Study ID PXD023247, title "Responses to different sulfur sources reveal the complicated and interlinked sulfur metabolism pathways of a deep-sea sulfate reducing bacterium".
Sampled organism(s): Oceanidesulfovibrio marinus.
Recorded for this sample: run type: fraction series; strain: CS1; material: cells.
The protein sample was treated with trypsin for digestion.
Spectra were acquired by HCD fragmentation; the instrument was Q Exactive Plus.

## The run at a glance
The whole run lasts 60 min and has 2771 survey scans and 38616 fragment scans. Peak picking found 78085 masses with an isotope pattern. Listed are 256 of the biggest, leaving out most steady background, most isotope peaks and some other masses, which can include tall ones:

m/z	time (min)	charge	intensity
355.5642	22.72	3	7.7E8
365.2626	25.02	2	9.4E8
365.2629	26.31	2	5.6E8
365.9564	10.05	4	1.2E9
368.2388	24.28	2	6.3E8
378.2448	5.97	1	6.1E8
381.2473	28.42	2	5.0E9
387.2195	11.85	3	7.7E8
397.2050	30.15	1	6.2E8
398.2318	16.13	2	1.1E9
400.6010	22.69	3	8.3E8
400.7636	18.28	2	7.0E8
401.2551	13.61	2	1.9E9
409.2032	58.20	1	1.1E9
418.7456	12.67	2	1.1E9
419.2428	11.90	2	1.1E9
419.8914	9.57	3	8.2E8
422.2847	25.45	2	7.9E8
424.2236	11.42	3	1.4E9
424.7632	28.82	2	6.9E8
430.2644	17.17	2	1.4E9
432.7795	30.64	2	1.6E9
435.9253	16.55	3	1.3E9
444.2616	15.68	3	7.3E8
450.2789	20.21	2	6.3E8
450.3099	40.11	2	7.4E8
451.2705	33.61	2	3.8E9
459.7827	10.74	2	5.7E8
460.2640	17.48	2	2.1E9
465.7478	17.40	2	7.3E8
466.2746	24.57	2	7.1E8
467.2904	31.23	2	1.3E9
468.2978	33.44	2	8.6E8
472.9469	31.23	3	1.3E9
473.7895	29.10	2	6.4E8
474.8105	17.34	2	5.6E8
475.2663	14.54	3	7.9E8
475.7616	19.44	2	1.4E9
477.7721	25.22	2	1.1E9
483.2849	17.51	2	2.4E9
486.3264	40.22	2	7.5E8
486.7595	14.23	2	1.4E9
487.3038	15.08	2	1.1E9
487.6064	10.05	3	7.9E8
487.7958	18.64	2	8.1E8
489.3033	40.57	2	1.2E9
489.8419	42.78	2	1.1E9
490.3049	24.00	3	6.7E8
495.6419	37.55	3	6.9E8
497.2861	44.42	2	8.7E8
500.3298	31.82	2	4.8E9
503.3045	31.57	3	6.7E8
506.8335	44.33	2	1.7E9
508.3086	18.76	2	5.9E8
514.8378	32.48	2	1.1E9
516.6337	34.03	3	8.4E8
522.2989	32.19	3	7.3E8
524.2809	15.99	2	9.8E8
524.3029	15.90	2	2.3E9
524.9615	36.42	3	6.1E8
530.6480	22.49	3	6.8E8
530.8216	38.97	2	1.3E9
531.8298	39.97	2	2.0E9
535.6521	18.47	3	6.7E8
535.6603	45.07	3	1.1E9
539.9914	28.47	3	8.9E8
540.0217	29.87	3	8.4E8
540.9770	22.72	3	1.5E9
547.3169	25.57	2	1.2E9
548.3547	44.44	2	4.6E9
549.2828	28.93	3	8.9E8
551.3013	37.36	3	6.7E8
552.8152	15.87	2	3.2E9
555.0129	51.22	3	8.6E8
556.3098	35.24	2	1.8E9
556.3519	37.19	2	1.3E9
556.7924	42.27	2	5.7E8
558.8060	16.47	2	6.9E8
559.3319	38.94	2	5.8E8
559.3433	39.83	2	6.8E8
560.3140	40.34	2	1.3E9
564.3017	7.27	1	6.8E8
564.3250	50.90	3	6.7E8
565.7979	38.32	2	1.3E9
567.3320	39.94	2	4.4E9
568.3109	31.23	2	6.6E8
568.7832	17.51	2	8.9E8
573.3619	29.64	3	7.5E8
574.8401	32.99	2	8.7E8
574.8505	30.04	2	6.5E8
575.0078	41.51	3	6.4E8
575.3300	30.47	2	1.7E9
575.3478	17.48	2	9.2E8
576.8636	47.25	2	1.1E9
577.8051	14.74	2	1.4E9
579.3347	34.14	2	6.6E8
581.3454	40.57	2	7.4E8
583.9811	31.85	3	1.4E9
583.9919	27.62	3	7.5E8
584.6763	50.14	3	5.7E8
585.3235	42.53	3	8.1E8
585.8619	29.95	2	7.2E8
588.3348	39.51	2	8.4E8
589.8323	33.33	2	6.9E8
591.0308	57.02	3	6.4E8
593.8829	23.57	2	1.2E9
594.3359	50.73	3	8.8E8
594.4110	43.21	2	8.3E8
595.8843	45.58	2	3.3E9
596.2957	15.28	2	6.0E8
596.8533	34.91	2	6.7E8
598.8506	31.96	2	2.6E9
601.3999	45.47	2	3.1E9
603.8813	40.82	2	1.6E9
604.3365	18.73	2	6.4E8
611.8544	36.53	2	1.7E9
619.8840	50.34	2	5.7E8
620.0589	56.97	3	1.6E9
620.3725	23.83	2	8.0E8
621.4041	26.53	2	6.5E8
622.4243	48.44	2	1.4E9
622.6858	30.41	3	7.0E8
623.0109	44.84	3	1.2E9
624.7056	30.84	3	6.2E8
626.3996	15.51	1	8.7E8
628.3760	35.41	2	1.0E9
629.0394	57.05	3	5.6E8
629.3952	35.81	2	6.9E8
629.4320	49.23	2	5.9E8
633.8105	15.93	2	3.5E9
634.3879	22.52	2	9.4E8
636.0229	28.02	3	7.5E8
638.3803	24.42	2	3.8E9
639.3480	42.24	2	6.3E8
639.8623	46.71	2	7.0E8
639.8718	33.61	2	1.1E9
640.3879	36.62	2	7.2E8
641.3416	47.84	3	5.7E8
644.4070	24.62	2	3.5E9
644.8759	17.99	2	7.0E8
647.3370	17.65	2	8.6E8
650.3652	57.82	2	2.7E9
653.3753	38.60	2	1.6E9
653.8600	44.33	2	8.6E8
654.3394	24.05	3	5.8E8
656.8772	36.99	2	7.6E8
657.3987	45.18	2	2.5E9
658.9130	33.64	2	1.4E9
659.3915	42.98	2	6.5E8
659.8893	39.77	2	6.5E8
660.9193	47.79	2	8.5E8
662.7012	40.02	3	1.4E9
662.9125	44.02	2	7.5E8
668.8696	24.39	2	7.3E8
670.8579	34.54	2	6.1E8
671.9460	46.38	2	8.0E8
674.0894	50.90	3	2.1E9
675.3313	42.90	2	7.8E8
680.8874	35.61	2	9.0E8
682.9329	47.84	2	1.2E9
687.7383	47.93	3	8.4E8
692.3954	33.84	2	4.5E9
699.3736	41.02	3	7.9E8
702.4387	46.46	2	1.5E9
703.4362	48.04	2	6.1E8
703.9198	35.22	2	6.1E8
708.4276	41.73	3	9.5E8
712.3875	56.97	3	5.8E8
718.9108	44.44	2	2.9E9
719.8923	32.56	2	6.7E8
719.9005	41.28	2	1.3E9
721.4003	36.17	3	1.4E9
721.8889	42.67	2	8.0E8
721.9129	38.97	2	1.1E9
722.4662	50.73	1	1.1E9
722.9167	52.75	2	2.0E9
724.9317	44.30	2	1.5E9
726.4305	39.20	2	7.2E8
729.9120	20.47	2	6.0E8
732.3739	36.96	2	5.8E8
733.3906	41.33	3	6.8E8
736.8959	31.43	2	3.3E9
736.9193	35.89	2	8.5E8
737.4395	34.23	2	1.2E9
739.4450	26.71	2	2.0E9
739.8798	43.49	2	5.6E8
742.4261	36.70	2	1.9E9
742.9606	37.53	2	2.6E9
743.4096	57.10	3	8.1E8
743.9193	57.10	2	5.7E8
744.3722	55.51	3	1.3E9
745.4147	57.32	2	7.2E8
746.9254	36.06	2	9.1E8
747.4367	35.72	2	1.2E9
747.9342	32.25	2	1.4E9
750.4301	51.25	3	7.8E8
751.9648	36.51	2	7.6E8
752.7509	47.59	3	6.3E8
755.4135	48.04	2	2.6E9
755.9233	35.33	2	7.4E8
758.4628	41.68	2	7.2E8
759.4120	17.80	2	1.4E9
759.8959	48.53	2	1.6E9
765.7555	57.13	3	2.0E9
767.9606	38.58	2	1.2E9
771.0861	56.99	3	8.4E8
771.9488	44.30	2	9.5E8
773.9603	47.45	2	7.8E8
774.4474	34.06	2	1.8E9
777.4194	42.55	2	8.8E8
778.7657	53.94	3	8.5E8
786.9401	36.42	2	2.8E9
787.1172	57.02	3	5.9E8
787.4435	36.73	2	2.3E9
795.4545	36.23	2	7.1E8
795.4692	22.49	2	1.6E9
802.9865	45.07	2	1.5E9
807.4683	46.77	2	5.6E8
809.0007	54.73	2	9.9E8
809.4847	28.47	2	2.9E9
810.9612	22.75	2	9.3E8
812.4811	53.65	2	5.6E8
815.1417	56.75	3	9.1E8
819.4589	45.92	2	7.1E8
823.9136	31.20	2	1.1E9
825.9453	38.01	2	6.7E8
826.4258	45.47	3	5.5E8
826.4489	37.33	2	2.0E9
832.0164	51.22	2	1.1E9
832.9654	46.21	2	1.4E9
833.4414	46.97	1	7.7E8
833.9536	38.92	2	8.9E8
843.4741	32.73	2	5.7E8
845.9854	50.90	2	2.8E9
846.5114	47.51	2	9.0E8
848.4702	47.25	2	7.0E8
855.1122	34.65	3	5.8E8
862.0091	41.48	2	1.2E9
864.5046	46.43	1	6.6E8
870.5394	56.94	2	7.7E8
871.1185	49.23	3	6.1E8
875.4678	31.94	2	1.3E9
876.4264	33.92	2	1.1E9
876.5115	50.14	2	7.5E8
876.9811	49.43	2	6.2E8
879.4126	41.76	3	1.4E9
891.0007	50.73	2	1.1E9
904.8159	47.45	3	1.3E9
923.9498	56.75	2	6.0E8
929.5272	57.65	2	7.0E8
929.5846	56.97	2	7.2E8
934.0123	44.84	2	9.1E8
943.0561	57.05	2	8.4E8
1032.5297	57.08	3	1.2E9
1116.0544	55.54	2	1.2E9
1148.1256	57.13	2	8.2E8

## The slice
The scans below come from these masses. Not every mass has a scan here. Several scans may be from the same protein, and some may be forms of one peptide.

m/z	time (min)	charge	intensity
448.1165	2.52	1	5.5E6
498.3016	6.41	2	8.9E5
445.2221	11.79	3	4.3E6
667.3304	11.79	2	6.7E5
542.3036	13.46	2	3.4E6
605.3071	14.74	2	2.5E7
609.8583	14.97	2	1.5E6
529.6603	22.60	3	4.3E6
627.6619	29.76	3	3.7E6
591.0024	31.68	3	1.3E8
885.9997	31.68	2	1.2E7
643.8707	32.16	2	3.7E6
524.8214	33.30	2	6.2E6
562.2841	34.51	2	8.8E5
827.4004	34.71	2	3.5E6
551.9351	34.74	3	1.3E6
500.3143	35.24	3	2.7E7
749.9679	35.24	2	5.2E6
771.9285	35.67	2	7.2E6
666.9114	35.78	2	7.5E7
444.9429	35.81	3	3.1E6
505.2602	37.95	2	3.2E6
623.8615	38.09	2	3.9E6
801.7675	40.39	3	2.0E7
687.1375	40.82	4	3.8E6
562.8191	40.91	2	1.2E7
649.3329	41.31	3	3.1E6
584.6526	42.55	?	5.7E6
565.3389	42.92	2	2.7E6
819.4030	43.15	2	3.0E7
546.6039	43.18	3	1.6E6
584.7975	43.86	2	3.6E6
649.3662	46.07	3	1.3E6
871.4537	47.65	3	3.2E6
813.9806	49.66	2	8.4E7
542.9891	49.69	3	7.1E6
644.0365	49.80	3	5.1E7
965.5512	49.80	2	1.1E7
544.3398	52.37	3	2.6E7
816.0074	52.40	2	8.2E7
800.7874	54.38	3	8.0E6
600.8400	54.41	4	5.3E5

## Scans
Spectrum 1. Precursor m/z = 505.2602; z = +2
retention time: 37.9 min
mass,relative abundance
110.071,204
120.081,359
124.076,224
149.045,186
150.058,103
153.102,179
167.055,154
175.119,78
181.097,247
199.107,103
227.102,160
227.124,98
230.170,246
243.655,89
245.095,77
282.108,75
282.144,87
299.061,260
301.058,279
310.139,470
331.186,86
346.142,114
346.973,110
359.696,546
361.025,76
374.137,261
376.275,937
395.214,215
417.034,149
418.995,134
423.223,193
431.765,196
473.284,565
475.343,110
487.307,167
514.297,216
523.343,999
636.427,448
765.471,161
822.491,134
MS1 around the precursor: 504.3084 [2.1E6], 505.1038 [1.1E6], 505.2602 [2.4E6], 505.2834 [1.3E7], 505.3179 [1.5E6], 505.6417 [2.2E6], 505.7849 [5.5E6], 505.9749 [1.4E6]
Likeliest peptide: [TMT6plex]-FHFGAAM (confidence 60%)
Source protein: Carboxymuconolactone decarboxylase (DQK91_16445, A0A6P1ZD54), if the peptide is right
Ions assigned: 110.071 Imm-H, 120.081 Imm-F, 150.058 y1, 230.170 tag ion, 359.696 b4++, 395.214 b5++, 514.297 b2

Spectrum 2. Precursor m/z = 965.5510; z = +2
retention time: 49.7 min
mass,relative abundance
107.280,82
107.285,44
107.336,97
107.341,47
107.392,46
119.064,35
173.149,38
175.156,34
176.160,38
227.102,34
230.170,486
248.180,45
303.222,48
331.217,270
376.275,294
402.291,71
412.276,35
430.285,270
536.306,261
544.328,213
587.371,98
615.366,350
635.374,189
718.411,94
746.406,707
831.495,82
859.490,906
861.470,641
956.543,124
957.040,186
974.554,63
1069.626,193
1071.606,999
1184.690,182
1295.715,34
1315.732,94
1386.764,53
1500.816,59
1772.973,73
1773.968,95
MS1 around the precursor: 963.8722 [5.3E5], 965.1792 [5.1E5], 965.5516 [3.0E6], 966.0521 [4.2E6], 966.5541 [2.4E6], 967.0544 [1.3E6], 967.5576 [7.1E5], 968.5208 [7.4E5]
Likeliest peptide: [TMT6plex]-TVNAMLPLPEVC[Carbamidomethyl]K[TMT6plex] (confidence 99%)
Source protein: Thymidylate kinase (tmk, A0ABX6NF78)
Ions assigned: 227.102 internal PE, 230.170 tag ion, 303.222 a1, 331.217 b1, 376.275 y1, 402.291 a2, 412.276 b2-H2O, 430.285 b2, 536.306 y2, 544.328 b3, 587.371 a4, 615.366 b4, 635.374 y3, 718.411 a5, 746.406 b5, 831.495 a6, 859.490 b6, 861.470 y5, 956.543 b7, 957.040 prec-NH3++, 974.554 y6, 1069.626 b8, 1071.606 y7, 1184.690 y8, 1295.715 b10, 1315.732 y9, 1386.764 y10, 1500.816 y11

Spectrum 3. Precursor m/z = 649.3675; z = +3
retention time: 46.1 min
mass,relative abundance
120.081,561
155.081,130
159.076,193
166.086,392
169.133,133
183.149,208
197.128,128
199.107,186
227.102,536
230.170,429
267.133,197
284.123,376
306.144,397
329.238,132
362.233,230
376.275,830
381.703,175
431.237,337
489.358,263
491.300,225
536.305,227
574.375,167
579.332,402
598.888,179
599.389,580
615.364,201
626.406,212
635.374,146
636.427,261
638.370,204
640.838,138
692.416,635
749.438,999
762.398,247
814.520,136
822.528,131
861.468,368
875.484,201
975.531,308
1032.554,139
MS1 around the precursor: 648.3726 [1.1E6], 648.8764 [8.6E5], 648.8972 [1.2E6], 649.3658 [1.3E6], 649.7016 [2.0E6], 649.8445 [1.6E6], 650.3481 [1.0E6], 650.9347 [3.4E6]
Relative to scan 2, the neutral mass is about 15.99 Da heavier. Shared peaks include that scan's b4, y1, y2, y3 and y5. Shifted by that mass: that scan's b5 to 762.398, b6 to 875.484.
Likeliest peptide: [TMT6plex]-TVNAM[Oxidation]LPLPEVC[Carbamidomethyl]K[TMT6plex] (confidence 98%)
Source protein: Thymidylate kinase (tmk, A0ABX6NF78)
Ions assigned: 230.170 tag ion, 376.275 y1, 431.237 y5++, 536.305 y2, 615.364 b4, 635.374 y3, 762.398 b5, 861.468 y5, 875.484 b6

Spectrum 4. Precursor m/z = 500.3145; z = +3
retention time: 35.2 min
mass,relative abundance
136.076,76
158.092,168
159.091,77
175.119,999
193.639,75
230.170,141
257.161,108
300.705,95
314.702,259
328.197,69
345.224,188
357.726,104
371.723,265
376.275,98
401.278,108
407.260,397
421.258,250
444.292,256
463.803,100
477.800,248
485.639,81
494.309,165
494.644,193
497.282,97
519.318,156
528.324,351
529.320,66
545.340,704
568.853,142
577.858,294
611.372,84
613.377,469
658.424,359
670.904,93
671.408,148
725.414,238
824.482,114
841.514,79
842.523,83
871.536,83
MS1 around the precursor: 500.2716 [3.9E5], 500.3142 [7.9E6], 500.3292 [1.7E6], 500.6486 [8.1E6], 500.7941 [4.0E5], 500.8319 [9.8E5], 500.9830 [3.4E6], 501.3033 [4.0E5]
Likeliest peptide: [TMT6plex]-RLENVLTVAVR (confidence 99%)
Source protein: ATP-dependent Clp protease ATP-binding subunit ClpA (clpA, A0A6P1ZJ79)
Ions assigned: 158.092 y1-NH3, 175.119 y1, 193.639 b1++, 230.170 tag ion, 257.161 y2-NH3, 314.702 b3++, 328.197 y3-NH3, 345.224 y3, 371.723 b4++, 421.258 b5++, 444.292 y4, 477.800 b6++, 494.309 prec-H2O+++, 494.644 prec-H2O+++ M+1, 519.318 b7-H2O++, 528.324 b7++, 545.340 y5, 568.853 b8-H2O++, 577.858 b8++, 611.372 b3-NH3, 613.377 b9++, 658.424 y6, 725.414 b4-NH3, 824.482 b5-NH3, 841.514 b5, 842.523 b5 M+1, 871.536 y8

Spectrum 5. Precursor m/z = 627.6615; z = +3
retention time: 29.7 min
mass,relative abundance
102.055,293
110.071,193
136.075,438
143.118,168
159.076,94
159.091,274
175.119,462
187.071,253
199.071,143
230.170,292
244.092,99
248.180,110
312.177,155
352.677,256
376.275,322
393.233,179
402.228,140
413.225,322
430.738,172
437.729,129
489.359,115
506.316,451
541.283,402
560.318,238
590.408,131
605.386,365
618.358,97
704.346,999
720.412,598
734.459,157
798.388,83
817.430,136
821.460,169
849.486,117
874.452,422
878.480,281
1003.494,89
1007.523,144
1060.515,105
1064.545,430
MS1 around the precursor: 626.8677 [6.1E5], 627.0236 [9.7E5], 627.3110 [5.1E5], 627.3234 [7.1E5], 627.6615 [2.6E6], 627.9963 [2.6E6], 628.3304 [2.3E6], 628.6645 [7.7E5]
Likeliest peptide: [TMT6plex]-YIVDTGEGIYQTHR (confidence 99%)
Source protein: histidine kinase (DQK91_12765, A0A6P1ZFT5)
Ions assigned: 102.055 Imm-E, 110.071 Imm-H, 136.075 Imm-Y, 159.076 internal TG, 175.119 y1, 187.071 internal GE, 230.170 tag ion, 244.092 internal GEG, 312.177 y2, 352.677 y5++, 393.233 b1, 413.225 y3, 437.729 y7++, 506.316 b2, 541.283 y4, 605.386 b3, 704.346 y5, 720.412 b4, 817.430 y6, 821.460 b5, 874.452 y7, 878.480 b6, 1003.494 y8, 1007.523 b7, 1060.515 y9, 1064.545 b8

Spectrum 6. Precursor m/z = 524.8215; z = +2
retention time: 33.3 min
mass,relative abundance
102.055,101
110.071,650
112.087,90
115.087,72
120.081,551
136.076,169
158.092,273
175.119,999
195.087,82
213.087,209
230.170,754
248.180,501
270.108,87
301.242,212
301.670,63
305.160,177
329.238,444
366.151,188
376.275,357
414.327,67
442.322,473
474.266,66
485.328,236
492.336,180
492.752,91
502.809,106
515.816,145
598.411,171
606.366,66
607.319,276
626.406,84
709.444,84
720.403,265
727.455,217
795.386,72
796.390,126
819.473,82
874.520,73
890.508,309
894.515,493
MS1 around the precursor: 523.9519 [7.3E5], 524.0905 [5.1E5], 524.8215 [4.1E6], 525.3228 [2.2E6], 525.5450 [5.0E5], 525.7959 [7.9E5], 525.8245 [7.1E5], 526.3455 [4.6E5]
Likeliest peptide: [TMT6plex]-VLPSTFR (confidence 80%)
Source protein: Cell division protein FtsQ (DQK91_02020, A0A6P1ZQ72), if the peptide is right
Ions assigned: 112.087 Imm-R-NH3, 120.081 Imm-F, 158.092 y1-NH3, 175.119 y1, 230.170 tag ion, 301.242 a1, 305.160 y2-NH3, 329.238 b1, 414.327 a2, 442.322 b2, 515.816 prec-H2O++, 598.411 a4, 607.319 y5, 626.406 b4, 709.444 b5-H2O, 720.403 y6, 727.455 b5, 874.520 b6

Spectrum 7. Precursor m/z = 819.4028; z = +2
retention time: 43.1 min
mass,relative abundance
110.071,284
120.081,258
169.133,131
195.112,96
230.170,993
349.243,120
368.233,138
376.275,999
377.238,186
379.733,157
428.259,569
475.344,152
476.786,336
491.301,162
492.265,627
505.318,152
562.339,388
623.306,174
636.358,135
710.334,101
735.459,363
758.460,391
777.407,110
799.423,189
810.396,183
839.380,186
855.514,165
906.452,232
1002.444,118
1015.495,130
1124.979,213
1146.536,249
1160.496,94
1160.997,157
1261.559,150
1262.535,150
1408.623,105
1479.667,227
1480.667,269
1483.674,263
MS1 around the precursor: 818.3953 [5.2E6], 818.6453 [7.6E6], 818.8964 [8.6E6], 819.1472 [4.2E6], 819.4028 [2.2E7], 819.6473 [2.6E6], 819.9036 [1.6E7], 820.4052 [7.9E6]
Likeliest peptide: [TMT6plex]-FDMSEYMEK[TMT6plex] (confidence 99%)
Source protein: ATP-dependent Clp protease ATP-binding subunit ClpA (clpA, A0A6P1ZJ79)
Ions assigned: 120.081 Imm-F, 230.170 tag ion, 349.243 a1, 376.275 y1, 377.238 b1, 492.265 b2, 505.318 y2, 623.306 b3, 636.358 y3, 710.334 b4, 799.423 y4, 810.396 prec-H2O++, 839.380 b5, 1002.444 b6, 1015.495 y6, 1146.536 y7, 1261.559 y8, 1262.535 b8

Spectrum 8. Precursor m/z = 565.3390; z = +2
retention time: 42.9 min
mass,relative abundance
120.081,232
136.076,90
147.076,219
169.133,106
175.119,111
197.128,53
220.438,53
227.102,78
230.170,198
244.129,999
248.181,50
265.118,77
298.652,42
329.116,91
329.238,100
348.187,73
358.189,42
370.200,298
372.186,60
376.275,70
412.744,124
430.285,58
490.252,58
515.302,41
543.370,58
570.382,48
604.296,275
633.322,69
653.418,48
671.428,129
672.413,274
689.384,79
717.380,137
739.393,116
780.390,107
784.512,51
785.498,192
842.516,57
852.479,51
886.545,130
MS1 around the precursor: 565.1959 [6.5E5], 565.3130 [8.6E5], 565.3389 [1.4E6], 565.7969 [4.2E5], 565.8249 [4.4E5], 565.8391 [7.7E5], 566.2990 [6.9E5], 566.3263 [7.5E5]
Likeliest peptide: [TMT6plex]-VTLELTPQ (confidence 99%)
Source protein: ATP-dependent Clp protease ATP-binding subunit ClpA (clpA, A0A6P1ZJ79)
Ions assigned: 147.076 y1, 227.102 y2-NH3, 230.170 tag ion, 244.129 y2, 329.238 b1, 430.285 b2, 543.370 b3, 672.413 b4, 785.498 b5, 886.545 b6

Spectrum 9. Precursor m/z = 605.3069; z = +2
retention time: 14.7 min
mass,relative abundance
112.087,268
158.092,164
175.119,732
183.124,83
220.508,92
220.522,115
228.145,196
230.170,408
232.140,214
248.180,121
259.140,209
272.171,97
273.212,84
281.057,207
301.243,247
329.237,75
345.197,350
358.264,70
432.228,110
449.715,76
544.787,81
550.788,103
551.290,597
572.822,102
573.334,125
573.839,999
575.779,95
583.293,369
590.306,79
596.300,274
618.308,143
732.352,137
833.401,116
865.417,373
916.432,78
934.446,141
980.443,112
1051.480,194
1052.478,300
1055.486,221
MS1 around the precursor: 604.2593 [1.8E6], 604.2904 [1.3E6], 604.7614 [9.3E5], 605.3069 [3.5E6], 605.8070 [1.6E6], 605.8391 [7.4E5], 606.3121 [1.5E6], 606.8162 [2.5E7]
Likeliest peptide: [TMT6plex]-DSWNTTTR (confidence 99%)
Source protein: GAK system ATP-grasp enzyme (DQK91_12535, A0A6P1ZIP2)
Ions assigned: 112.087 Imm-R-NH3, 158.092 y1-NH3, 175.119 y1, 230.170 tag ion, 259.140 y2-NH3, 345.197 b1, 432.228 b2, 596.300 prec-H2O++, 618.308 b3, 732.352 b4, 833.401 b5, 865.417 y7, 916.432 b6-H2O, 934.446 b6

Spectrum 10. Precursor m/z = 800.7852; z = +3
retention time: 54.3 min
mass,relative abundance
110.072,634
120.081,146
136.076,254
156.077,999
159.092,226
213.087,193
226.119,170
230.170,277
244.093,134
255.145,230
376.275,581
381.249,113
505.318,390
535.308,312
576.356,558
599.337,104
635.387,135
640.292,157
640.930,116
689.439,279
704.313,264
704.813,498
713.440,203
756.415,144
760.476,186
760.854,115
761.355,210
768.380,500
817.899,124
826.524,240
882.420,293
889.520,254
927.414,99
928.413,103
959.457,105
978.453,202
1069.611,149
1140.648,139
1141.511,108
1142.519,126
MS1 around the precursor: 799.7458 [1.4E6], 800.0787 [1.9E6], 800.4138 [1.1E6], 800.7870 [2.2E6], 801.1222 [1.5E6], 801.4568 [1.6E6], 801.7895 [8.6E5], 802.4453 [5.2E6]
Likeliest peptide: [TMT6plex]-ILEQINEAGSQVEALAEK[TMT6plex] (confidence 99%)
Source protein: HAMP domain-containing protein (E8L03_08445, A0ABX6NED7)
Ions assigned: 230.170 tag ion, 376.275 y1, 505.318 y2, 576.356 y3, 689.439 y4, 713.440 b4, 760.476 y5, 826.524 b5, 889.520 y6, 1069.611 b7, 1140.648 b8

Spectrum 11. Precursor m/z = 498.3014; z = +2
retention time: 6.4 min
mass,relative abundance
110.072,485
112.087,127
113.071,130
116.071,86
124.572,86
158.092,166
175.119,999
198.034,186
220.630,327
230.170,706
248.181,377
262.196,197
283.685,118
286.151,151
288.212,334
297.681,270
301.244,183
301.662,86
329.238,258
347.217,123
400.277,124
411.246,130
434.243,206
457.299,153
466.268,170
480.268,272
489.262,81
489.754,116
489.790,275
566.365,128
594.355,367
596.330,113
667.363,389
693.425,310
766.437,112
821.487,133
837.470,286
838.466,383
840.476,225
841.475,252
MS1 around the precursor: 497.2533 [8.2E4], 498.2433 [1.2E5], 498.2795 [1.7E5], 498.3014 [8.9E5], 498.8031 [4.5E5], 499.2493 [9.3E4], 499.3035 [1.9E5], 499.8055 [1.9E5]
Likeliest peptide: [TMT6plex]-VAGHVQR (confidence 99%)
Source protein: NADH-quinone oxidoreductase subunit H (nuoH, A0A6P1ZP65)
Ions assigned: 110.072 Imm-H, 112.087 Imm-R-NH3, 158.092 y1-NH3, 175.119 y1, 230.170 tag ion, 286.151 y2-NH3, 297.681 b4++, 301.244 a1, 329.238 b1, 347.217 b5++, 400.277 b2, 411.246 b6++, 457.299 b3, 489.790 prec-NH3++, 566.365 a4, 594.355 b4, 596.330 y5, 667.363 y6, 693.425 b5, 821.487 b6

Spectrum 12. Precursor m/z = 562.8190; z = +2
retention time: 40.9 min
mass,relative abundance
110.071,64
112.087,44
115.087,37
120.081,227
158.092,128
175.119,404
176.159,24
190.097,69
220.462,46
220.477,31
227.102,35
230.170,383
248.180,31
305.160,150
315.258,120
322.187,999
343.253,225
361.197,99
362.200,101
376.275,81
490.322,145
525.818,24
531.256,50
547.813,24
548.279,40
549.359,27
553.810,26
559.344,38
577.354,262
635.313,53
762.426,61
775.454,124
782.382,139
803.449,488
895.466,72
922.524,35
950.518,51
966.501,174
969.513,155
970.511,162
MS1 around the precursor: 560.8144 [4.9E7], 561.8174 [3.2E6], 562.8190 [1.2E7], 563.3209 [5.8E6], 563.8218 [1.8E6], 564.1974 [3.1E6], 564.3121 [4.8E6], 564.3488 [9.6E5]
Likeliest peptide: [TMT6plex]-LFSPEFR (confidence 98%)
Source protein: ATP-dependent Clp protease ATP-binding subunit ClpA (clpA, A0A6P1ZJ79)
Ions assigned: 112.087 Imm-R-NH3, 120.081 Imm-F, 158.092 y1-NH3, 175.119 y1, 227.102 internal PE, 230.170 tag ion, 305.160 y2-NH3, 315.258 a1, 322.187 y2, 343.253 b1, 490.322 b2, 531.256 y4-NH3, 548.279 y4, 549.359 a3, 553.810 prec-H2O++, 559.344 b3-H2O, 577.354 b3, 635.313 y5, 775.454 a5, 782.382 y6, 803.449 b5, 922.524 a6, 950.518 b6

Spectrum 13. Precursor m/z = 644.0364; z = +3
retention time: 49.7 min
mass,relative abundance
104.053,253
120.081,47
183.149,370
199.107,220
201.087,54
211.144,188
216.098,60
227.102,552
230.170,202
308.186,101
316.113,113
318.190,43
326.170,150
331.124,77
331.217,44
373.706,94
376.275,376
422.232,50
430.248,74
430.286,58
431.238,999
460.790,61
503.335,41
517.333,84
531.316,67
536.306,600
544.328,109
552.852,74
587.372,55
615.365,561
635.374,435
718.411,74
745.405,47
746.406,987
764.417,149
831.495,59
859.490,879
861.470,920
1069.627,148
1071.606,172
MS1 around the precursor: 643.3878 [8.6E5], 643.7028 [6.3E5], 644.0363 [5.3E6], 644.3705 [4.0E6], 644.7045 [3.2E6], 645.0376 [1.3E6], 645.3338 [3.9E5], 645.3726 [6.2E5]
Same neutral mass as scan 2, at another charge and at about the same time. Recurring here: scan 2's b5, b6, b8, y1, y2, y3, y5 and y7.
Likeliest peptide: [TMT6plex]-TVNAMLPLPEVC[Carbamidomethyl]K[TMT6plex] (confidence 99%)
Source protein: Thymidylate kinase (tmk, A0ABX6NF78)
Ions assigned: 104.053 Imm-M, 183.149 internal LP-CO, 199.107 internal PE-CO, 211.144 internal LP, 227.102 internal PE, 230.170 tag ion, 318.190 y3++, 326.170 internal PEV, 331.217 b1, 373.706 y4-H2O++, 376.275 y1, 422.232 y5-H2O++, 430.286 b2, 431.238 y5++, 536.306 y2, 544.328 b3, 587.372 a4, 615.365 b4, 635.374 y3, 718.411 a5, 746.406 b5, 764.417 y4, 831.495 a6, 859.490 b6, 861.470 y5, 1069.627 b8, 1071.606 y7

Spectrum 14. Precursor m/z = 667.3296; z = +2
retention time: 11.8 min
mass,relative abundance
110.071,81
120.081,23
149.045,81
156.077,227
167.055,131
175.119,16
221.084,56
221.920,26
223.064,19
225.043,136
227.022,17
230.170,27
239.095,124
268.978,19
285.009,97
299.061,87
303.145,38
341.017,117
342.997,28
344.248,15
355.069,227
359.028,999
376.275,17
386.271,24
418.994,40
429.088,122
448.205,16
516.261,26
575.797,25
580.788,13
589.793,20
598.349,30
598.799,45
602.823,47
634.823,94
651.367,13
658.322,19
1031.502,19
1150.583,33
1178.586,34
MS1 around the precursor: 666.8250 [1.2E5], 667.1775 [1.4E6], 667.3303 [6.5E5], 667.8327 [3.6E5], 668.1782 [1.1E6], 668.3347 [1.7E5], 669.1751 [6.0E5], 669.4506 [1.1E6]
Likeliest peptide: [TMT6plex]-RPDTC[Carbamidomethyl]ATFH (confidence 98%)
Source protein: SAM-dependent chlorinase/fluorinase (E8L03_14640, A0ABX6NKE0)
Ions assigned: 110.071 Imm-H, 120.081 Imm-F, 156.077 y1, 230.170 tag ion, 303.145 y2, 386.271 b1, 516.261 b7++, 580.788 b8-H2O++, 589.793 b8++, 598.349 b3, 658.322 prec-H2O++, 1150.583 a8, 1178.586 b8

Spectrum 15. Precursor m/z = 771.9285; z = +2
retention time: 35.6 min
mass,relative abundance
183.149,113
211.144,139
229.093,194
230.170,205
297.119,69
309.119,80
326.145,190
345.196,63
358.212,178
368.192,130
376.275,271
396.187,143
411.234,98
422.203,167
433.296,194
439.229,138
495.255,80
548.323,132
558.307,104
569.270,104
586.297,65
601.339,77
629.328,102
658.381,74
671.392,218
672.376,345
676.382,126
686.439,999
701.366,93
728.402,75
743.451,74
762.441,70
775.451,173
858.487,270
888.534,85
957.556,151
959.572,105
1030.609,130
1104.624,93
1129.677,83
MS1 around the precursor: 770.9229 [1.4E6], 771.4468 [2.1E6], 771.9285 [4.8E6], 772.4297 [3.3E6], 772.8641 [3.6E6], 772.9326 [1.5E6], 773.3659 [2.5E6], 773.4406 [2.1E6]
Likeliest peptide: NNPLFVGDPGVGK[TMT6plex] (confidence 99%)
Source protein: ATP-dependent Clp protease ATP-binding subunit ClpA (clpA, A0A6P1ZJ79)
Ions assigned: 183.149 internal PL-CO, 211.144 internal PL, 229.093 b2, 230.170 tag ion, 309.119 b3-NH3, 326.145 b3, 358.212 internal PLF, 376.275 y1, 411.234 a4, 422.203 b4-NH3, 433.296 y2, 439.229 b4, 558.307 a5, 569.270 b5-NH3, 586.297 b5, 629.328 internal PLFVGD, 686.439 y5, 858.487 y7, 957.556 y8, 1104.624 y9

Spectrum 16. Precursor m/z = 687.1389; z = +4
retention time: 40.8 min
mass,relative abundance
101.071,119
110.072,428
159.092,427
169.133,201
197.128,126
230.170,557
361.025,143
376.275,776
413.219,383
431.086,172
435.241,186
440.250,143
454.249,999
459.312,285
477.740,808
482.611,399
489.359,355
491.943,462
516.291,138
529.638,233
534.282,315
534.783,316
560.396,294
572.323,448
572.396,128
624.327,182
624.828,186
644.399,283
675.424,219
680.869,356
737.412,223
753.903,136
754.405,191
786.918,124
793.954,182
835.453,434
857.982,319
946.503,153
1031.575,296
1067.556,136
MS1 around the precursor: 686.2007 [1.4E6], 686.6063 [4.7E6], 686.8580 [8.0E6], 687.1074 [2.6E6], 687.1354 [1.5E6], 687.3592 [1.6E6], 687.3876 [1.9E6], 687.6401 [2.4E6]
Likeliest peptide: [TMT6plex]-RPGPFEVGPHGIIQPVC[Carbamidomethyl]DALK[TMT6plex] (confidence 99%)
Source protein: NADH-quinone oxidoreductase subunit H (nuoH, A0A6P1ZP65)
Ions assigned: 101.071 Imm-Q, 110.072 Imm-H, 169.133 internal PV-CO, 197.128 internal PV, 230.170 tag ion, 376.275 y1, 435.241 b10+++, 454.249 b11+++, 489.359 y2, 491.943 b12+++, 516.291 y7++, 529.638 b13+++, 560.396 y3, 572.323 b14+++, 675.424 y4, 680.869 b11++, 737.412 b12++, 793.954 b13++, 835.453 y5, 857.982 b14++, 1031.575 y7

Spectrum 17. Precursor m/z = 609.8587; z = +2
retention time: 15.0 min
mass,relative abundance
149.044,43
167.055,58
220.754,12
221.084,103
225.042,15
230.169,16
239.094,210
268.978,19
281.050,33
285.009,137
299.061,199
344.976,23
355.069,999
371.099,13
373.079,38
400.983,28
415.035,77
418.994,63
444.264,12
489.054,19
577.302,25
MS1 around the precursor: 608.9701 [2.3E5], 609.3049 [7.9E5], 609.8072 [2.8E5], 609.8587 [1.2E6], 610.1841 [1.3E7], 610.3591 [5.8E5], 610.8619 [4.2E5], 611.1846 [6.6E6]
Likeliest peptide: [TMT6plex]-VDSGPGTK[TMT6plex] (confidence 60%)
Source protein: ATP-dependent Clp protease ATP-binding subunit ClpA (clpA, A0A6P1ZJ79), if the peptide is right
Ions assigned: 230.169 tag ion, 444.264 b2

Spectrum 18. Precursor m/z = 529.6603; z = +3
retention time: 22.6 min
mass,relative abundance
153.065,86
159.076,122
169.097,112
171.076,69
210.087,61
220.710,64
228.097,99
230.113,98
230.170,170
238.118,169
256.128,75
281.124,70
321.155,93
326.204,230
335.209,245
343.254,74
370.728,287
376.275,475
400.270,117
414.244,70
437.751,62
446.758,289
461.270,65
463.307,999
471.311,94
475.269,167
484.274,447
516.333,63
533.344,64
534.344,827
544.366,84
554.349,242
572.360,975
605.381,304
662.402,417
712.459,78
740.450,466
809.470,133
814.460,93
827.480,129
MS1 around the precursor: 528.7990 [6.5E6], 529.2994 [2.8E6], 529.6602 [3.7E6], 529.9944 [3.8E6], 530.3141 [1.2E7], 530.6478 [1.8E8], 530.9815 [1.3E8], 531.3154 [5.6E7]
Likeliest peptide: unknown

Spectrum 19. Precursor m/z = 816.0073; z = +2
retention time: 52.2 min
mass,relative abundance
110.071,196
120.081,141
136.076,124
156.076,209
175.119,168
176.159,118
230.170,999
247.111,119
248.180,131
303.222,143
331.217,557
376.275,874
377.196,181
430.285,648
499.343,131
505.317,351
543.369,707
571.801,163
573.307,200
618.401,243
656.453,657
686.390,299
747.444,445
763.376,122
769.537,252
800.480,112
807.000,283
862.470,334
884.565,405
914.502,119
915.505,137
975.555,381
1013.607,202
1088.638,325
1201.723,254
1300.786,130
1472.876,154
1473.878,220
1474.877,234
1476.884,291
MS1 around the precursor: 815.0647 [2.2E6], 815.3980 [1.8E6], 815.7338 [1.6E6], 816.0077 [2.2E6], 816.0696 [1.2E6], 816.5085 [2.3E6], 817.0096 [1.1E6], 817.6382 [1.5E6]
Likeliest peptide: [TMT6plex]-TVLLLDEIEK[TMT6plex] (confidence 99%)
Source protein: ATP-dependent Clp protease ATP-binding subunit ClpA (clpA, A0A6P1ZJ79)
Ions assigned: 230.170 tag ion, 303.222 a1, 331.217 b1, 376.275 y1, 430.285 b2, 505.317 y2, 543.369 b3, 618.401 y3, 656.453 b4, 747.444 y4, 769.537 b5, 807.000 prec-H2O++, 862.470 y5, 884.565 b6, 975.555 y6, 1013.607 b7, 1088.638 y7, 1201.723 y8, 1300.786 y9

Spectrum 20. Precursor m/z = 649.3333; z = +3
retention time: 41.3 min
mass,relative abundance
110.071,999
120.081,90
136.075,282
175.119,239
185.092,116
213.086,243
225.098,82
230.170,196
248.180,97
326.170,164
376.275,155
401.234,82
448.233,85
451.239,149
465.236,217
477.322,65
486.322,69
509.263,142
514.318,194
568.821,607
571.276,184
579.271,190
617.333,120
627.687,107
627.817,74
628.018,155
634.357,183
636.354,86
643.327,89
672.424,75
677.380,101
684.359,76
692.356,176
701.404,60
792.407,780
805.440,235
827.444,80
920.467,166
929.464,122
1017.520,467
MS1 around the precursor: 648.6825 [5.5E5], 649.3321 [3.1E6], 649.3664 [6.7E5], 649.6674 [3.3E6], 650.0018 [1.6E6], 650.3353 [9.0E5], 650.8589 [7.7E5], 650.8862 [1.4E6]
Likeliest peptide: [TMT6plex]-GNIYDHPDLLMLC[Carbamidomethyl]R (confidence 99%)
Source protein: Radical SAM protein (DQK91_18280, A0A6P1ZBI0)
Ions assigned: 110.071 Imm-H, 136.075 Imm-Y, 175.119 y1, 185.092 internal PD-CO, 213.086 internal PD, 230.170 tag ion, 326.170 internal PDL, 401.234 b2, 448.233 y3, 465.236 b6++, 486.322 a3, 509.263 y8++, 514.318 b3, 571.276 b8++, 579.271 y4, 627.817 b9++, 643.327 prec-H2O+++, 677.380 b4, 684.359 b10++, 692.356 y5, 792.407 b5, 805.440 y6, 920.467 y7, 929.464 b6, 1017.520 y8

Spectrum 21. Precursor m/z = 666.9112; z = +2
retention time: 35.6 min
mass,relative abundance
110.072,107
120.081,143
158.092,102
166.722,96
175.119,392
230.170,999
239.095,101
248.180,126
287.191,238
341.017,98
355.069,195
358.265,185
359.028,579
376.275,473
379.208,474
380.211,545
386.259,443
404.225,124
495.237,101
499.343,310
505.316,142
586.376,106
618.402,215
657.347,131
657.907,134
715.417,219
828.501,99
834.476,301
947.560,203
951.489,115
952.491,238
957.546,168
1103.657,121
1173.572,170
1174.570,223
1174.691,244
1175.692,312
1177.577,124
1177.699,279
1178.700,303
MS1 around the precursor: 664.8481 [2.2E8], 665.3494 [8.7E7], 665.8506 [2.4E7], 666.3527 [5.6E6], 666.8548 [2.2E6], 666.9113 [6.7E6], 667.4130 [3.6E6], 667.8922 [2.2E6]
Likeliest peptide: [TMT6plex]-GVISELEK[TMT6plex] (confidence 99%)
Source protein: ATP-dependent Clp protease ATP-binding subunit ClpA (clpA, A0A6P1ZJ79)
Ions assigned: 230.170 tag ion, 287.191 b1, 358.265 a2, 376.275 y1, 386.259 b2, 499.343 b3, 505.316 y2, 586.376 b4, 618.402 y3, 657.907 prec-H2O++, 715.417 b5, 828.501 b6, 834.476 y5, 947.560 y6, 957.546 b7

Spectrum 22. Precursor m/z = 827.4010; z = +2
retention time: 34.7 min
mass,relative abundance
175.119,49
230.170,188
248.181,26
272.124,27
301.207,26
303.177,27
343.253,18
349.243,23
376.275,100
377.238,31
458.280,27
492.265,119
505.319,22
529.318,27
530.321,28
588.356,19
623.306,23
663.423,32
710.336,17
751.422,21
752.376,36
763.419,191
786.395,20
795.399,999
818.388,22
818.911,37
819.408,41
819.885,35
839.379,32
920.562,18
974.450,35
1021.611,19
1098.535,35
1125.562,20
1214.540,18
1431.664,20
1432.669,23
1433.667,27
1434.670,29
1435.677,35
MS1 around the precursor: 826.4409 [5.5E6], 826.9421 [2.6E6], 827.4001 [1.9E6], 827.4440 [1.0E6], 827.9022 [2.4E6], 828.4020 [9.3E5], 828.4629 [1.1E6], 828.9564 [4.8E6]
Compared with scan 7, the neutral mass is about 16.00 Da heavier. The peaks in common include scan 7's b1, b2, b3, b4, b5, y1 and y2.
Likeliest peptide: [TMT6plex]-FDMSEYM[Oxidation]EK[TMT6plex] (confidence 99%)
Source protein: ATP-dependent Clp protease ATP-binding subunit ClpA (clpA, A0A6P1ZJ79)
Ions assigned: 230.170 tag ion, 349.243 a1, 376.275 y1, 377.238 b1, 492.265 b2, 505.319 y2, 588.356 y3-CH4SO, 623.306 b3, 710.336 b4, 751.422 y4-CH4SO, 795.399 prec-CH4SO++, 818.388 prec-H2O++, 839.379 b5, 1098.535 y7-CH4SO

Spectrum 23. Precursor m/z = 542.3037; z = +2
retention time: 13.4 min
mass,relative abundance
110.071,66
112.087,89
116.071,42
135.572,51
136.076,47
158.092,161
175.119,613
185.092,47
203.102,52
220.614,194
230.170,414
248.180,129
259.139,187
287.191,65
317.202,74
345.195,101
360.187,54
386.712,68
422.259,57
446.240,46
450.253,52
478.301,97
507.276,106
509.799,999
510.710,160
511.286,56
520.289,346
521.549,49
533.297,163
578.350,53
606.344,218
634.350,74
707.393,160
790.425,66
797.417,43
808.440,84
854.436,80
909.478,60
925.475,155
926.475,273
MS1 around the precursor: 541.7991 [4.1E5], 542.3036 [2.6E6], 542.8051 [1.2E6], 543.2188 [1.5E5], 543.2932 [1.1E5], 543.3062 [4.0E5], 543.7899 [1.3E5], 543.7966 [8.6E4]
Likeliest peptide: [TMT6plex]-GYGVTTTR (confidence 99%)
Source protein: Thymidylate kinase (tmk, A0ABX6NF78)
Ions assigned: 112.087 Imm-R-NH3, 136.076 Imm-Y, 158.092 y1-NH3, 175.119 y1, 230.170 tag ion, 259.139 y2-NH3, 287.191 b1, 360.187 y3-NH3, 422.259 a2, 450.253 b2, 507.276 b3, 533.297 prec-H2O++, 578.350 a4, 606.344 b4, 634.350 y6, 707.393 b5, 790.425 b6-H2O, 797.417 y7, 808.440 b6, 909.478 b7

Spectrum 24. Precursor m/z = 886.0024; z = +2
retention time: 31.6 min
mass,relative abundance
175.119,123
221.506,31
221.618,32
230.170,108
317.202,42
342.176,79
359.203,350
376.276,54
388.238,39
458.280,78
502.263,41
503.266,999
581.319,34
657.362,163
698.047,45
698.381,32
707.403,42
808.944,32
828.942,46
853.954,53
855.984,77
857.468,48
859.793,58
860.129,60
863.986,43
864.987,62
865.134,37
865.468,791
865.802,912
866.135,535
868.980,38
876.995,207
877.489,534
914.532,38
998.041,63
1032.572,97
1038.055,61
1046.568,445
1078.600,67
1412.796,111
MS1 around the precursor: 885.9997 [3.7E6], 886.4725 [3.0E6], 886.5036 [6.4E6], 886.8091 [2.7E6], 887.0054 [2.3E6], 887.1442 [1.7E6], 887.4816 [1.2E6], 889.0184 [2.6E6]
Likeliest peptide: [TMT6plex]-IDRNELVTLEPSR (confidence 90%)
Source protein: SAM-dependent chlorinase/fluorinase (E8L03_14640, A0ABX6NKE0)
Ions assigned: 175.119 y1, 230.170 tag ion, 342.176 y3-NH3, 359.203 y3, 458.280 b2, 657.362 y11++, 698.381 b10-NH3++, 857.468 b5, 876.995 prec-H2O++, 877.489 prec-NH3++, 914.532 y8, 1412.796 b10

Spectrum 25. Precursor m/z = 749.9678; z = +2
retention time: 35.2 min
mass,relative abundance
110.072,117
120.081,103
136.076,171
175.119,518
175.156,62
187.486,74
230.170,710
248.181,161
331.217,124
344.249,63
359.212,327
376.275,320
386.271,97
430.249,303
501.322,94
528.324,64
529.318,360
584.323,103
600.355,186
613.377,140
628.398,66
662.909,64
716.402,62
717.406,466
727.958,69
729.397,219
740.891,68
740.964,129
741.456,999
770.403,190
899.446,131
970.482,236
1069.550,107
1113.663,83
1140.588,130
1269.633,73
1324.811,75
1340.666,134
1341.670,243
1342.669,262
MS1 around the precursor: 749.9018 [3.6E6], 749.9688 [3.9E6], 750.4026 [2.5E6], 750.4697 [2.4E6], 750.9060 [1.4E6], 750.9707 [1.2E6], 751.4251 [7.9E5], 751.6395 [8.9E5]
The same neutral mass as scan 4, in a different charge state and at about the same time. The peaks in common include that scan's b7++, b9++ and y1.
Likeliest peptide: [TMT6plex]-RLENVLTVAVR (confidence 99%)
Source protein: ATP-dependent Clp protease ATP-binding subunit ClpA (clpA, A0A6P1ZJ79)
Ions assigned: 175.119 y1, 230.170 tag ion, 386.271 b1, 528.324 b7++, 613.377 b9++, 628.398 b3, 662.909 b10++, 740.964 prec-H2O++, 741.456 prec-NH3++, 1113.663 y10, 1324.811 b10

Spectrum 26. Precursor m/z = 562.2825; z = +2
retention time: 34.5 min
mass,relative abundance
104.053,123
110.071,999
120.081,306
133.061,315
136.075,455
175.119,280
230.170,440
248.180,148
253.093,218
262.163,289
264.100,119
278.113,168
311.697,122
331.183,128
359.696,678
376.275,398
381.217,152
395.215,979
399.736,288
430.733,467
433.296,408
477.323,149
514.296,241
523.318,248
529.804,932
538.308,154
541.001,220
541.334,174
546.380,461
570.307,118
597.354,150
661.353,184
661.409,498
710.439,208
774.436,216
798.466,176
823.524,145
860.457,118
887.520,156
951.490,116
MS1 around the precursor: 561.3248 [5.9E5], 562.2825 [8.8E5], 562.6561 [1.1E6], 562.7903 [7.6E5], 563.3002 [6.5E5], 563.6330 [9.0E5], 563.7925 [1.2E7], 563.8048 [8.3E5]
Likeliest peptide: [TMT6plex]-FHFGAAMN (confidence 99%)
Source protein: Carboxymuconolactone decarboxylase (DQK91_16445, A0A6P1ZD54)
Ions assigned: 104.053 Imm-M, 110.071 Imm-H, 120.081 Imm-F, 133.061 y1, 230.170 tag ion, 264.100 y2, 359.696 b4++, 395.215 b5++, 430.733 b6++, 514.296 b2, 860.457 b6

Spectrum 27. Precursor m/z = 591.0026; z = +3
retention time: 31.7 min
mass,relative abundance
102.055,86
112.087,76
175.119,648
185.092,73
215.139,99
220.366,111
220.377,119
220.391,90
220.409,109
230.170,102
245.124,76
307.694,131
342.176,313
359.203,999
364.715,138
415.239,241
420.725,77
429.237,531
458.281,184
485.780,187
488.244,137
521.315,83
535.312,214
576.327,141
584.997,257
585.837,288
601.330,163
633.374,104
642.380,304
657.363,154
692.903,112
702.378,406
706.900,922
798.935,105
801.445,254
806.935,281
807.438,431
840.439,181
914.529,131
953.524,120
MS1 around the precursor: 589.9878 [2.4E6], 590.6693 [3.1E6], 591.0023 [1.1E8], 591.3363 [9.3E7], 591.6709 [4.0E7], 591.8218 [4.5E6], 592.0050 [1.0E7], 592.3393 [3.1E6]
The same neutral mass as scan 24, at another charge and at about the same time. The peaks in common include that scan's b2, y1, y3, y8 and y11++.
Likeliest peptide: [TMT6plex]-IDRNELVTLEPSR (confidence 99%)
Source protein: SAM-dependent chlorinase/fluorinase (E8L03_14640, A0ABX6NKE0)
Ions assigned: 102.055 Imm-E, 112.087 Imm-R-NH3, 175.119 y1, 185.092 internal PS, 215.139 internal TL, 230.170 tag ion, 245.124 y2-NH3, 307.694 b3++, 342.176 y3-NH3, 359.203 y3, 364.715 b4++, 420.725 b5-NH3++, 429.237 b5++, 458.281 b2, 485.780 b6++, 488.244 y4, 535.312 b7++, 584.997 prec-H2O+++, 585.837 b8++, 601.330 y5, 633.374 b9-H2O++, 642.380 b9++, 657.363 y11++, 702.378 y6, 706.900 b10++, 798.935 b12++, 801.445 y7, 840.439 b5-NH3, 914.529 y8, 953.524 b6-NH3

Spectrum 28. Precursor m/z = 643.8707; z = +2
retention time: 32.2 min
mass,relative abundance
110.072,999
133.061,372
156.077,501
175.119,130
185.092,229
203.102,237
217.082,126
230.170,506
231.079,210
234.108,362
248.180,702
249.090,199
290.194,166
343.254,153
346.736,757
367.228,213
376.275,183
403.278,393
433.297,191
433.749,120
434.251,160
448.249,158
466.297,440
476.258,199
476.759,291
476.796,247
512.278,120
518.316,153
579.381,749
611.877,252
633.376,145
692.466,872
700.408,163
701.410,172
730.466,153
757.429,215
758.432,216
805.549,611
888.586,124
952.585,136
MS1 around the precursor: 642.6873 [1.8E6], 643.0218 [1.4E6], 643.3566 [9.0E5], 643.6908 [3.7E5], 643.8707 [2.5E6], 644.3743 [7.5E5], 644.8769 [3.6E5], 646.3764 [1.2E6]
Likeliest peptide: [TMT6plex]-HVILLM[Oxidation]TTN (confidence 99%)
Source protein: ATP-dependent Clp protease ATP-binding subunit ClpA (clpA, A0A6P1ZJ79)
Ions assigned: 110.072 Imm-H, 133.061 y1, 185.092 internal TT-H2O, 203.102 internal TT, 217.082 y2-NH3, 230.170 tag ion, 231.079 internal M[Oxidation]T-H2O, 234.108 y2, 249.090 internal M[Oxidation]T, 346.736 b4++, 367.228 b1, 403.278 b5++, 466.297 b2, 476.796 b6++, 518.316 b7-H2O++, 579.381 b3, 692.466 b4, 805.549 b5, 888.586 b6-CH4SO, 952.585 b6

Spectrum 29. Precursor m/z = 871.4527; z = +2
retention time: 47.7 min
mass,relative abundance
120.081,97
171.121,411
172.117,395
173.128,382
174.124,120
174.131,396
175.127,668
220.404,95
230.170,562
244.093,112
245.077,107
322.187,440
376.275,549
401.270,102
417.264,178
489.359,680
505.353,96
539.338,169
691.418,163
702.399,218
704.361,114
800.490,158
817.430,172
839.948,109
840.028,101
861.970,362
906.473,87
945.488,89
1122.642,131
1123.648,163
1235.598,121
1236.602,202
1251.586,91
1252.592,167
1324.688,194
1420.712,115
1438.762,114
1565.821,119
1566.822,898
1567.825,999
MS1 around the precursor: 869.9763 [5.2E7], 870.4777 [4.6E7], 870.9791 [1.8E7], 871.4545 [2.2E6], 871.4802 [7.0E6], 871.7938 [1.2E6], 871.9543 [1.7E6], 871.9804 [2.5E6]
Likeliest peptide: [TMT6plex]-EEFASLISAQDFR (confidence 40%)
Source protein: histidine kinase (E8L03_19945, A0ABX6NN41), if the peptide is right
Ions assigned: 120.081 Imm-F, 230.170 tag ion, 322.187 y2, 906.473 b6, 1420.712 b11

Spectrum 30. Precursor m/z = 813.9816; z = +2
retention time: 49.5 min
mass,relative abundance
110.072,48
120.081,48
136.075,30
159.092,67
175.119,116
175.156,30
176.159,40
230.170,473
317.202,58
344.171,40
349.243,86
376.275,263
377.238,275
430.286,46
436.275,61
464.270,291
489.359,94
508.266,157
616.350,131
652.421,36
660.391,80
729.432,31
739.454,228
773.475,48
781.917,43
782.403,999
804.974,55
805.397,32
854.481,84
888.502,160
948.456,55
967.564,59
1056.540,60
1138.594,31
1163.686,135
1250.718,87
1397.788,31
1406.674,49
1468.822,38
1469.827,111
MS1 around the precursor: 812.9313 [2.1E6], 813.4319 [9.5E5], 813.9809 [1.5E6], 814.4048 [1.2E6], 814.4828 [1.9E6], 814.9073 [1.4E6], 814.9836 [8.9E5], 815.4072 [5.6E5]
Likeliest peptide: [TMT6plex]-FSPVIDSYLK[TMT6plex] (confidence 99%)
Source protein: Carboxymuconolactone decarboxylase (DQK91_16445, A0A6P1ZD54)
Ions assigned: 120.081 Imm-F, 136.075 Imm-Y, 230.170 tag ion, 349.243 a1, 376.275 y1, 377.238 b1, 436.275 a2, 464.270 b2, 489.359 y2, 652.421 y3, 660.391 b4, 739.454 y4, 773.475 b5, 804.974 prec-H2O++, 854.481 y5, 888.502 b6, 967.564 y6, 1138.594 b8, 1163.686 y8, 1250.718 y9

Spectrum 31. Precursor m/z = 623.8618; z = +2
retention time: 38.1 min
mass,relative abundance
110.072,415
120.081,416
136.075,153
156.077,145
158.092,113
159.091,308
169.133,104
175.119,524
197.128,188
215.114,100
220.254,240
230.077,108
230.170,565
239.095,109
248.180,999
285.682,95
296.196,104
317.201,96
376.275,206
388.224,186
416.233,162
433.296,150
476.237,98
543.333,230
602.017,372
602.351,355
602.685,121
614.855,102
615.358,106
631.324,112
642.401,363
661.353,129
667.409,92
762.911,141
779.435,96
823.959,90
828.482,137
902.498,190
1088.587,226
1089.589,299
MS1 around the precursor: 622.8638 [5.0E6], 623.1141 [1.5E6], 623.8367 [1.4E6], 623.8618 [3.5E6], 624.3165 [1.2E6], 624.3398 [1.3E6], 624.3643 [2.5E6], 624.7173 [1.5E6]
Likeliest peptide: [TMT6plex]-SMNVLGAIGR (confidence 90%)
Source protein: histidine kinase (DQK91_12765, A0A6P1ZFT5)
Ions assigned: 158.092 y1-NH3, 175.119 y1, 215.114 y2-NH3, 230.170 tag ion, 317.201 b1, 614.855 prec-H2O++, 615.358 prec-NH3++, 661.353 b4, 902.498 b7

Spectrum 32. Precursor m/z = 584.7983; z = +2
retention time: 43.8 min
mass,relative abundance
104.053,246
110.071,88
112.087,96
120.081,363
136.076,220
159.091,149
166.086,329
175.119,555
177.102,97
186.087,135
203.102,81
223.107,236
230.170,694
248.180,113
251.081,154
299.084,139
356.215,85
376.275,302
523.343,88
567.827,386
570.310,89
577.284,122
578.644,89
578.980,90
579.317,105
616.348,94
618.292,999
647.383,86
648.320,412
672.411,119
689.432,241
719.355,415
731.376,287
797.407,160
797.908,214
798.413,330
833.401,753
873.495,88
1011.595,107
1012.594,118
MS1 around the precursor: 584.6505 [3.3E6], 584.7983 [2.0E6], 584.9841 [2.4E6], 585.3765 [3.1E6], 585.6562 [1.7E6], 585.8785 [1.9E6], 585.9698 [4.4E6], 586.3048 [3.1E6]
Likeliest peptide: [TMT6plex]-EMSAANLGF (confidence 99%)
Source protein: ATP-dependent Clp protease ATP-binding subunit ClpA (clpA, A0A6P1ZJ79)
Ions assigned: 104.053 Imm-M, 120.081 Imm-F, 166.086 y1, 223.107 y2, 230.170 tag ion, 577.284 b3, 648.320 b4, 719.355 b5, 833.401 b6

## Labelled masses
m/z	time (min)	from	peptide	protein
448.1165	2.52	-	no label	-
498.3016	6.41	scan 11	[TMT6plex]-VAGHVQR	nuoH
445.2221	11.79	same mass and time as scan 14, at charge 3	[TMT6plex]-RPDTC[Carbamidomethyl]ATFH	SAM-dependent chlorinase/fluorinase (A0ABX6NKE0)
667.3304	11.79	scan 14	[TMT6plex]-RPDTC[Carbamidomethyl]ATFH	SAM-dependent chlorinase/fluorinase (A0ABX6NKE0)
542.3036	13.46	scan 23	[TMT6plex]-GYGVTTTR	tmk
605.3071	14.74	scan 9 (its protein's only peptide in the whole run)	[TMT6plex]-DSWNTTTR	GAK system ATP-grasp enzyme (A0A6P1ZIP2) (rests on one peptide)
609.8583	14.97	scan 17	[TMT6plex]-VDSGPGTK[TMT6plex] (uncertain)	clpA, if the peptide is right
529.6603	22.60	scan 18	no label	-
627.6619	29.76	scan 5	[TMT6plex]-YIVDTGEGIYQTHR	histidine kinase (A0A6P1ZFT5)
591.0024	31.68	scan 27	[TMT6plex]-IDRNELVTLEPSR	SAM-dependent chlorinase/fluorinase (A0ABX6NKE0)
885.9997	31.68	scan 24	[TMT6plex]-IDRNELVTLEPSR	SAM-dependent chlorinase/fluorinase (A0ABX6NKE0)
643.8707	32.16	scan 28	[TMT6plex]-HVILLM[Oxidation]TTN	clpA
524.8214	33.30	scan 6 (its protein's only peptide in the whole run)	[TMT6plex]-VLPSTFR (uncertain)	Cell division protein FtsQ (A0A6P1ZQ72), if the peptide is right (rests on one peptide)
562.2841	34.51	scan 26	[TMT6plex]-FHFGAAMN	Carboxymuconolactone decarboxylase (A0A6P1ZD54)
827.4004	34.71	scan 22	[TMT6plex]-FDMSEYM[Oxidation]EK[TMT6plex]	clpA
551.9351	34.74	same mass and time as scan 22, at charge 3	[TMT6plex]-FDMSEYM[Oxidation]EK[TMT6plex]	clpA
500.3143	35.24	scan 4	[TMT6plex]-RLENVLTVAVR	clpA
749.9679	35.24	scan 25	[TMT6plex]-RLENVLTVAVR	clpA
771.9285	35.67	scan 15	NNPLFVGDPGVGK[TMT6plex]	clpA
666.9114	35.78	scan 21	[TMT6plex]-GVISELEK[TMT6plex]	clpA
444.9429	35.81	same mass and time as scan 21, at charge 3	[TMT6plex]-GVISELEK[TMT6plex]	clpA
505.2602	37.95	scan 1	[TMT6plex]-FHFGAAM (uncertain)	Carboxymuconolactone decarboxylase (A0A6P1ZD54), if the peptide is right
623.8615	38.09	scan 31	[TMT6plex]-SMNVLGAIGR	histidine kinase (A0A6P1ZFT5)
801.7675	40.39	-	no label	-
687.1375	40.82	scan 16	[TMT6plex]-RPGPFEVGPHGIIQPVC[Carbamidomethyl]DALK[TMT6plex]	nuoH
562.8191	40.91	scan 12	[TMT6plex]-LFSPEFR	clpA
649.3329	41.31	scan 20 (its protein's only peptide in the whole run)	[TMT6plex]-GNIYDHPDLLMLC[Carbamidomethyl]R	Radical SAM protein (A0A6P1ZBI0) (rests on one peptide)
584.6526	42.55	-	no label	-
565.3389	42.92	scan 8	[TMT6plex]-VTLELTPQ	clpA
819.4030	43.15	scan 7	[TMT6plex]-FDMSEYMEK[TMT6plex]	clpA
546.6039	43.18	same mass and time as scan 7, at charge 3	[TMT6plex]-FDMSEYMEK[TMT6plex]	clpA
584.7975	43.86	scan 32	[TMT6plex]-EMSAANLGF	clpA
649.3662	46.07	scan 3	[TMT6plex]-TVNAM[Oxidation]LPLPEVC[Carbamidomethyl]K[TMT6plex]	tmk
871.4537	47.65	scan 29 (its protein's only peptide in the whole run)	[TMT6plex]-EEFASLISAQDFR (only a guess)	histidine kinase (A0ABX6NN41), if the peptide is right (rests on one peptide)
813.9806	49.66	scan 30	[TMT6plex]-FSPVIDSYLK[TMT6plex]	Carboxymuconolactone decarboxylase (A0A6P1ZD54)
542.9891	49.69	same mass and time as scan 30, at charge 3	[TMT6plex]-FSPVIDSYLK[TMT6plex]	Carboxymuconolactone decarboxylase (A0A6P1ZD54)
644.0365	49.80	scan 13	[TMT6plex]-TVNAMLPLPEVC[Carbamidomethyl]K[TMT6plex]	tmk
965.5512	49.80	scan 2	[TMT6plex]-TVNAMLPLPEVC[Carbamidomethyl]K[TMT6plex]	tmk
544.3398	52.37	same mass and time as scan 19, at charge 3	[TMT6plex]-TVLLLDEIEK[TMT6plex]	clpA
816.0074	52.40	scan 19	[TMT6plex]-TVLLLDEIEK[TMT6plex]	clpA
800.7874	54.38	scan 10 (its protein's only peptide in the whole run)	[TMT6plex]-ILEQINEAGSQVEALAEK[TMT6plex]	HAMP domain-containing protein (A0ABX6NED7) (rests on one peptide)
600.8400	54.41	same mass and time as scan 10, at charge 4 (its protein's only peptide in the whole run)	[TMT6plex]-ILEQINEAGSQVEALAEK[TMT6plex]	HAMP domain-containing protein (A0ABX6NED7) (rests on one peptide)

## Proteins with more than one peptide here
- Scans 2, 3, 13 and 23: 2 peptides of Thymidylate kinase (tmk, A0ABX6NF78). These scans cover residues 28-35 and 187-199 of its 214 residues.
- Scans 4, 7, 8, 12, 15, 19, 21, 22, 25, 28 and 32: 9 peptides of ATP-dependent Clp protease ATP-binding subunit ClpA (clpA, A0A6P1ZJ79). These scans cover residues 5-15, 209-221, 270-277, 518-526, 558-567, 597-605, 610-618, 637-643 and 680-687 of its 778 residues. Scan 17 may belong here too.
- Scans 5 and 31: 2 peptides of histidine kinase (DQK91_12765, A0A6P1ZFT5). These scans cover residues 402-415 and 445-454 of its 836 residues.
- Scans 11 and 16: 2 peptides of NADH-quinone oxidoreductase subunit H (nuoH, A0A6P1ZP65). These scans cover residues 36-63 of its 325 residues.
- Scans 14, 24 and 27: 2 peptides of SAM-dependent chlorinase/fluorinase (E8L03_14640, A0ABX6NKE0). These scans cover residues 119-127 and 152-164 of its 286 residues.
- Scans 26 and 30: 2 peptides of Carboxymuconolactone decarboxylase (DQK91_16445, A0A6P1ZD54). These scans cover residues 151-160 and 198-205 of its 244 residues. Scan 1 may belong here too.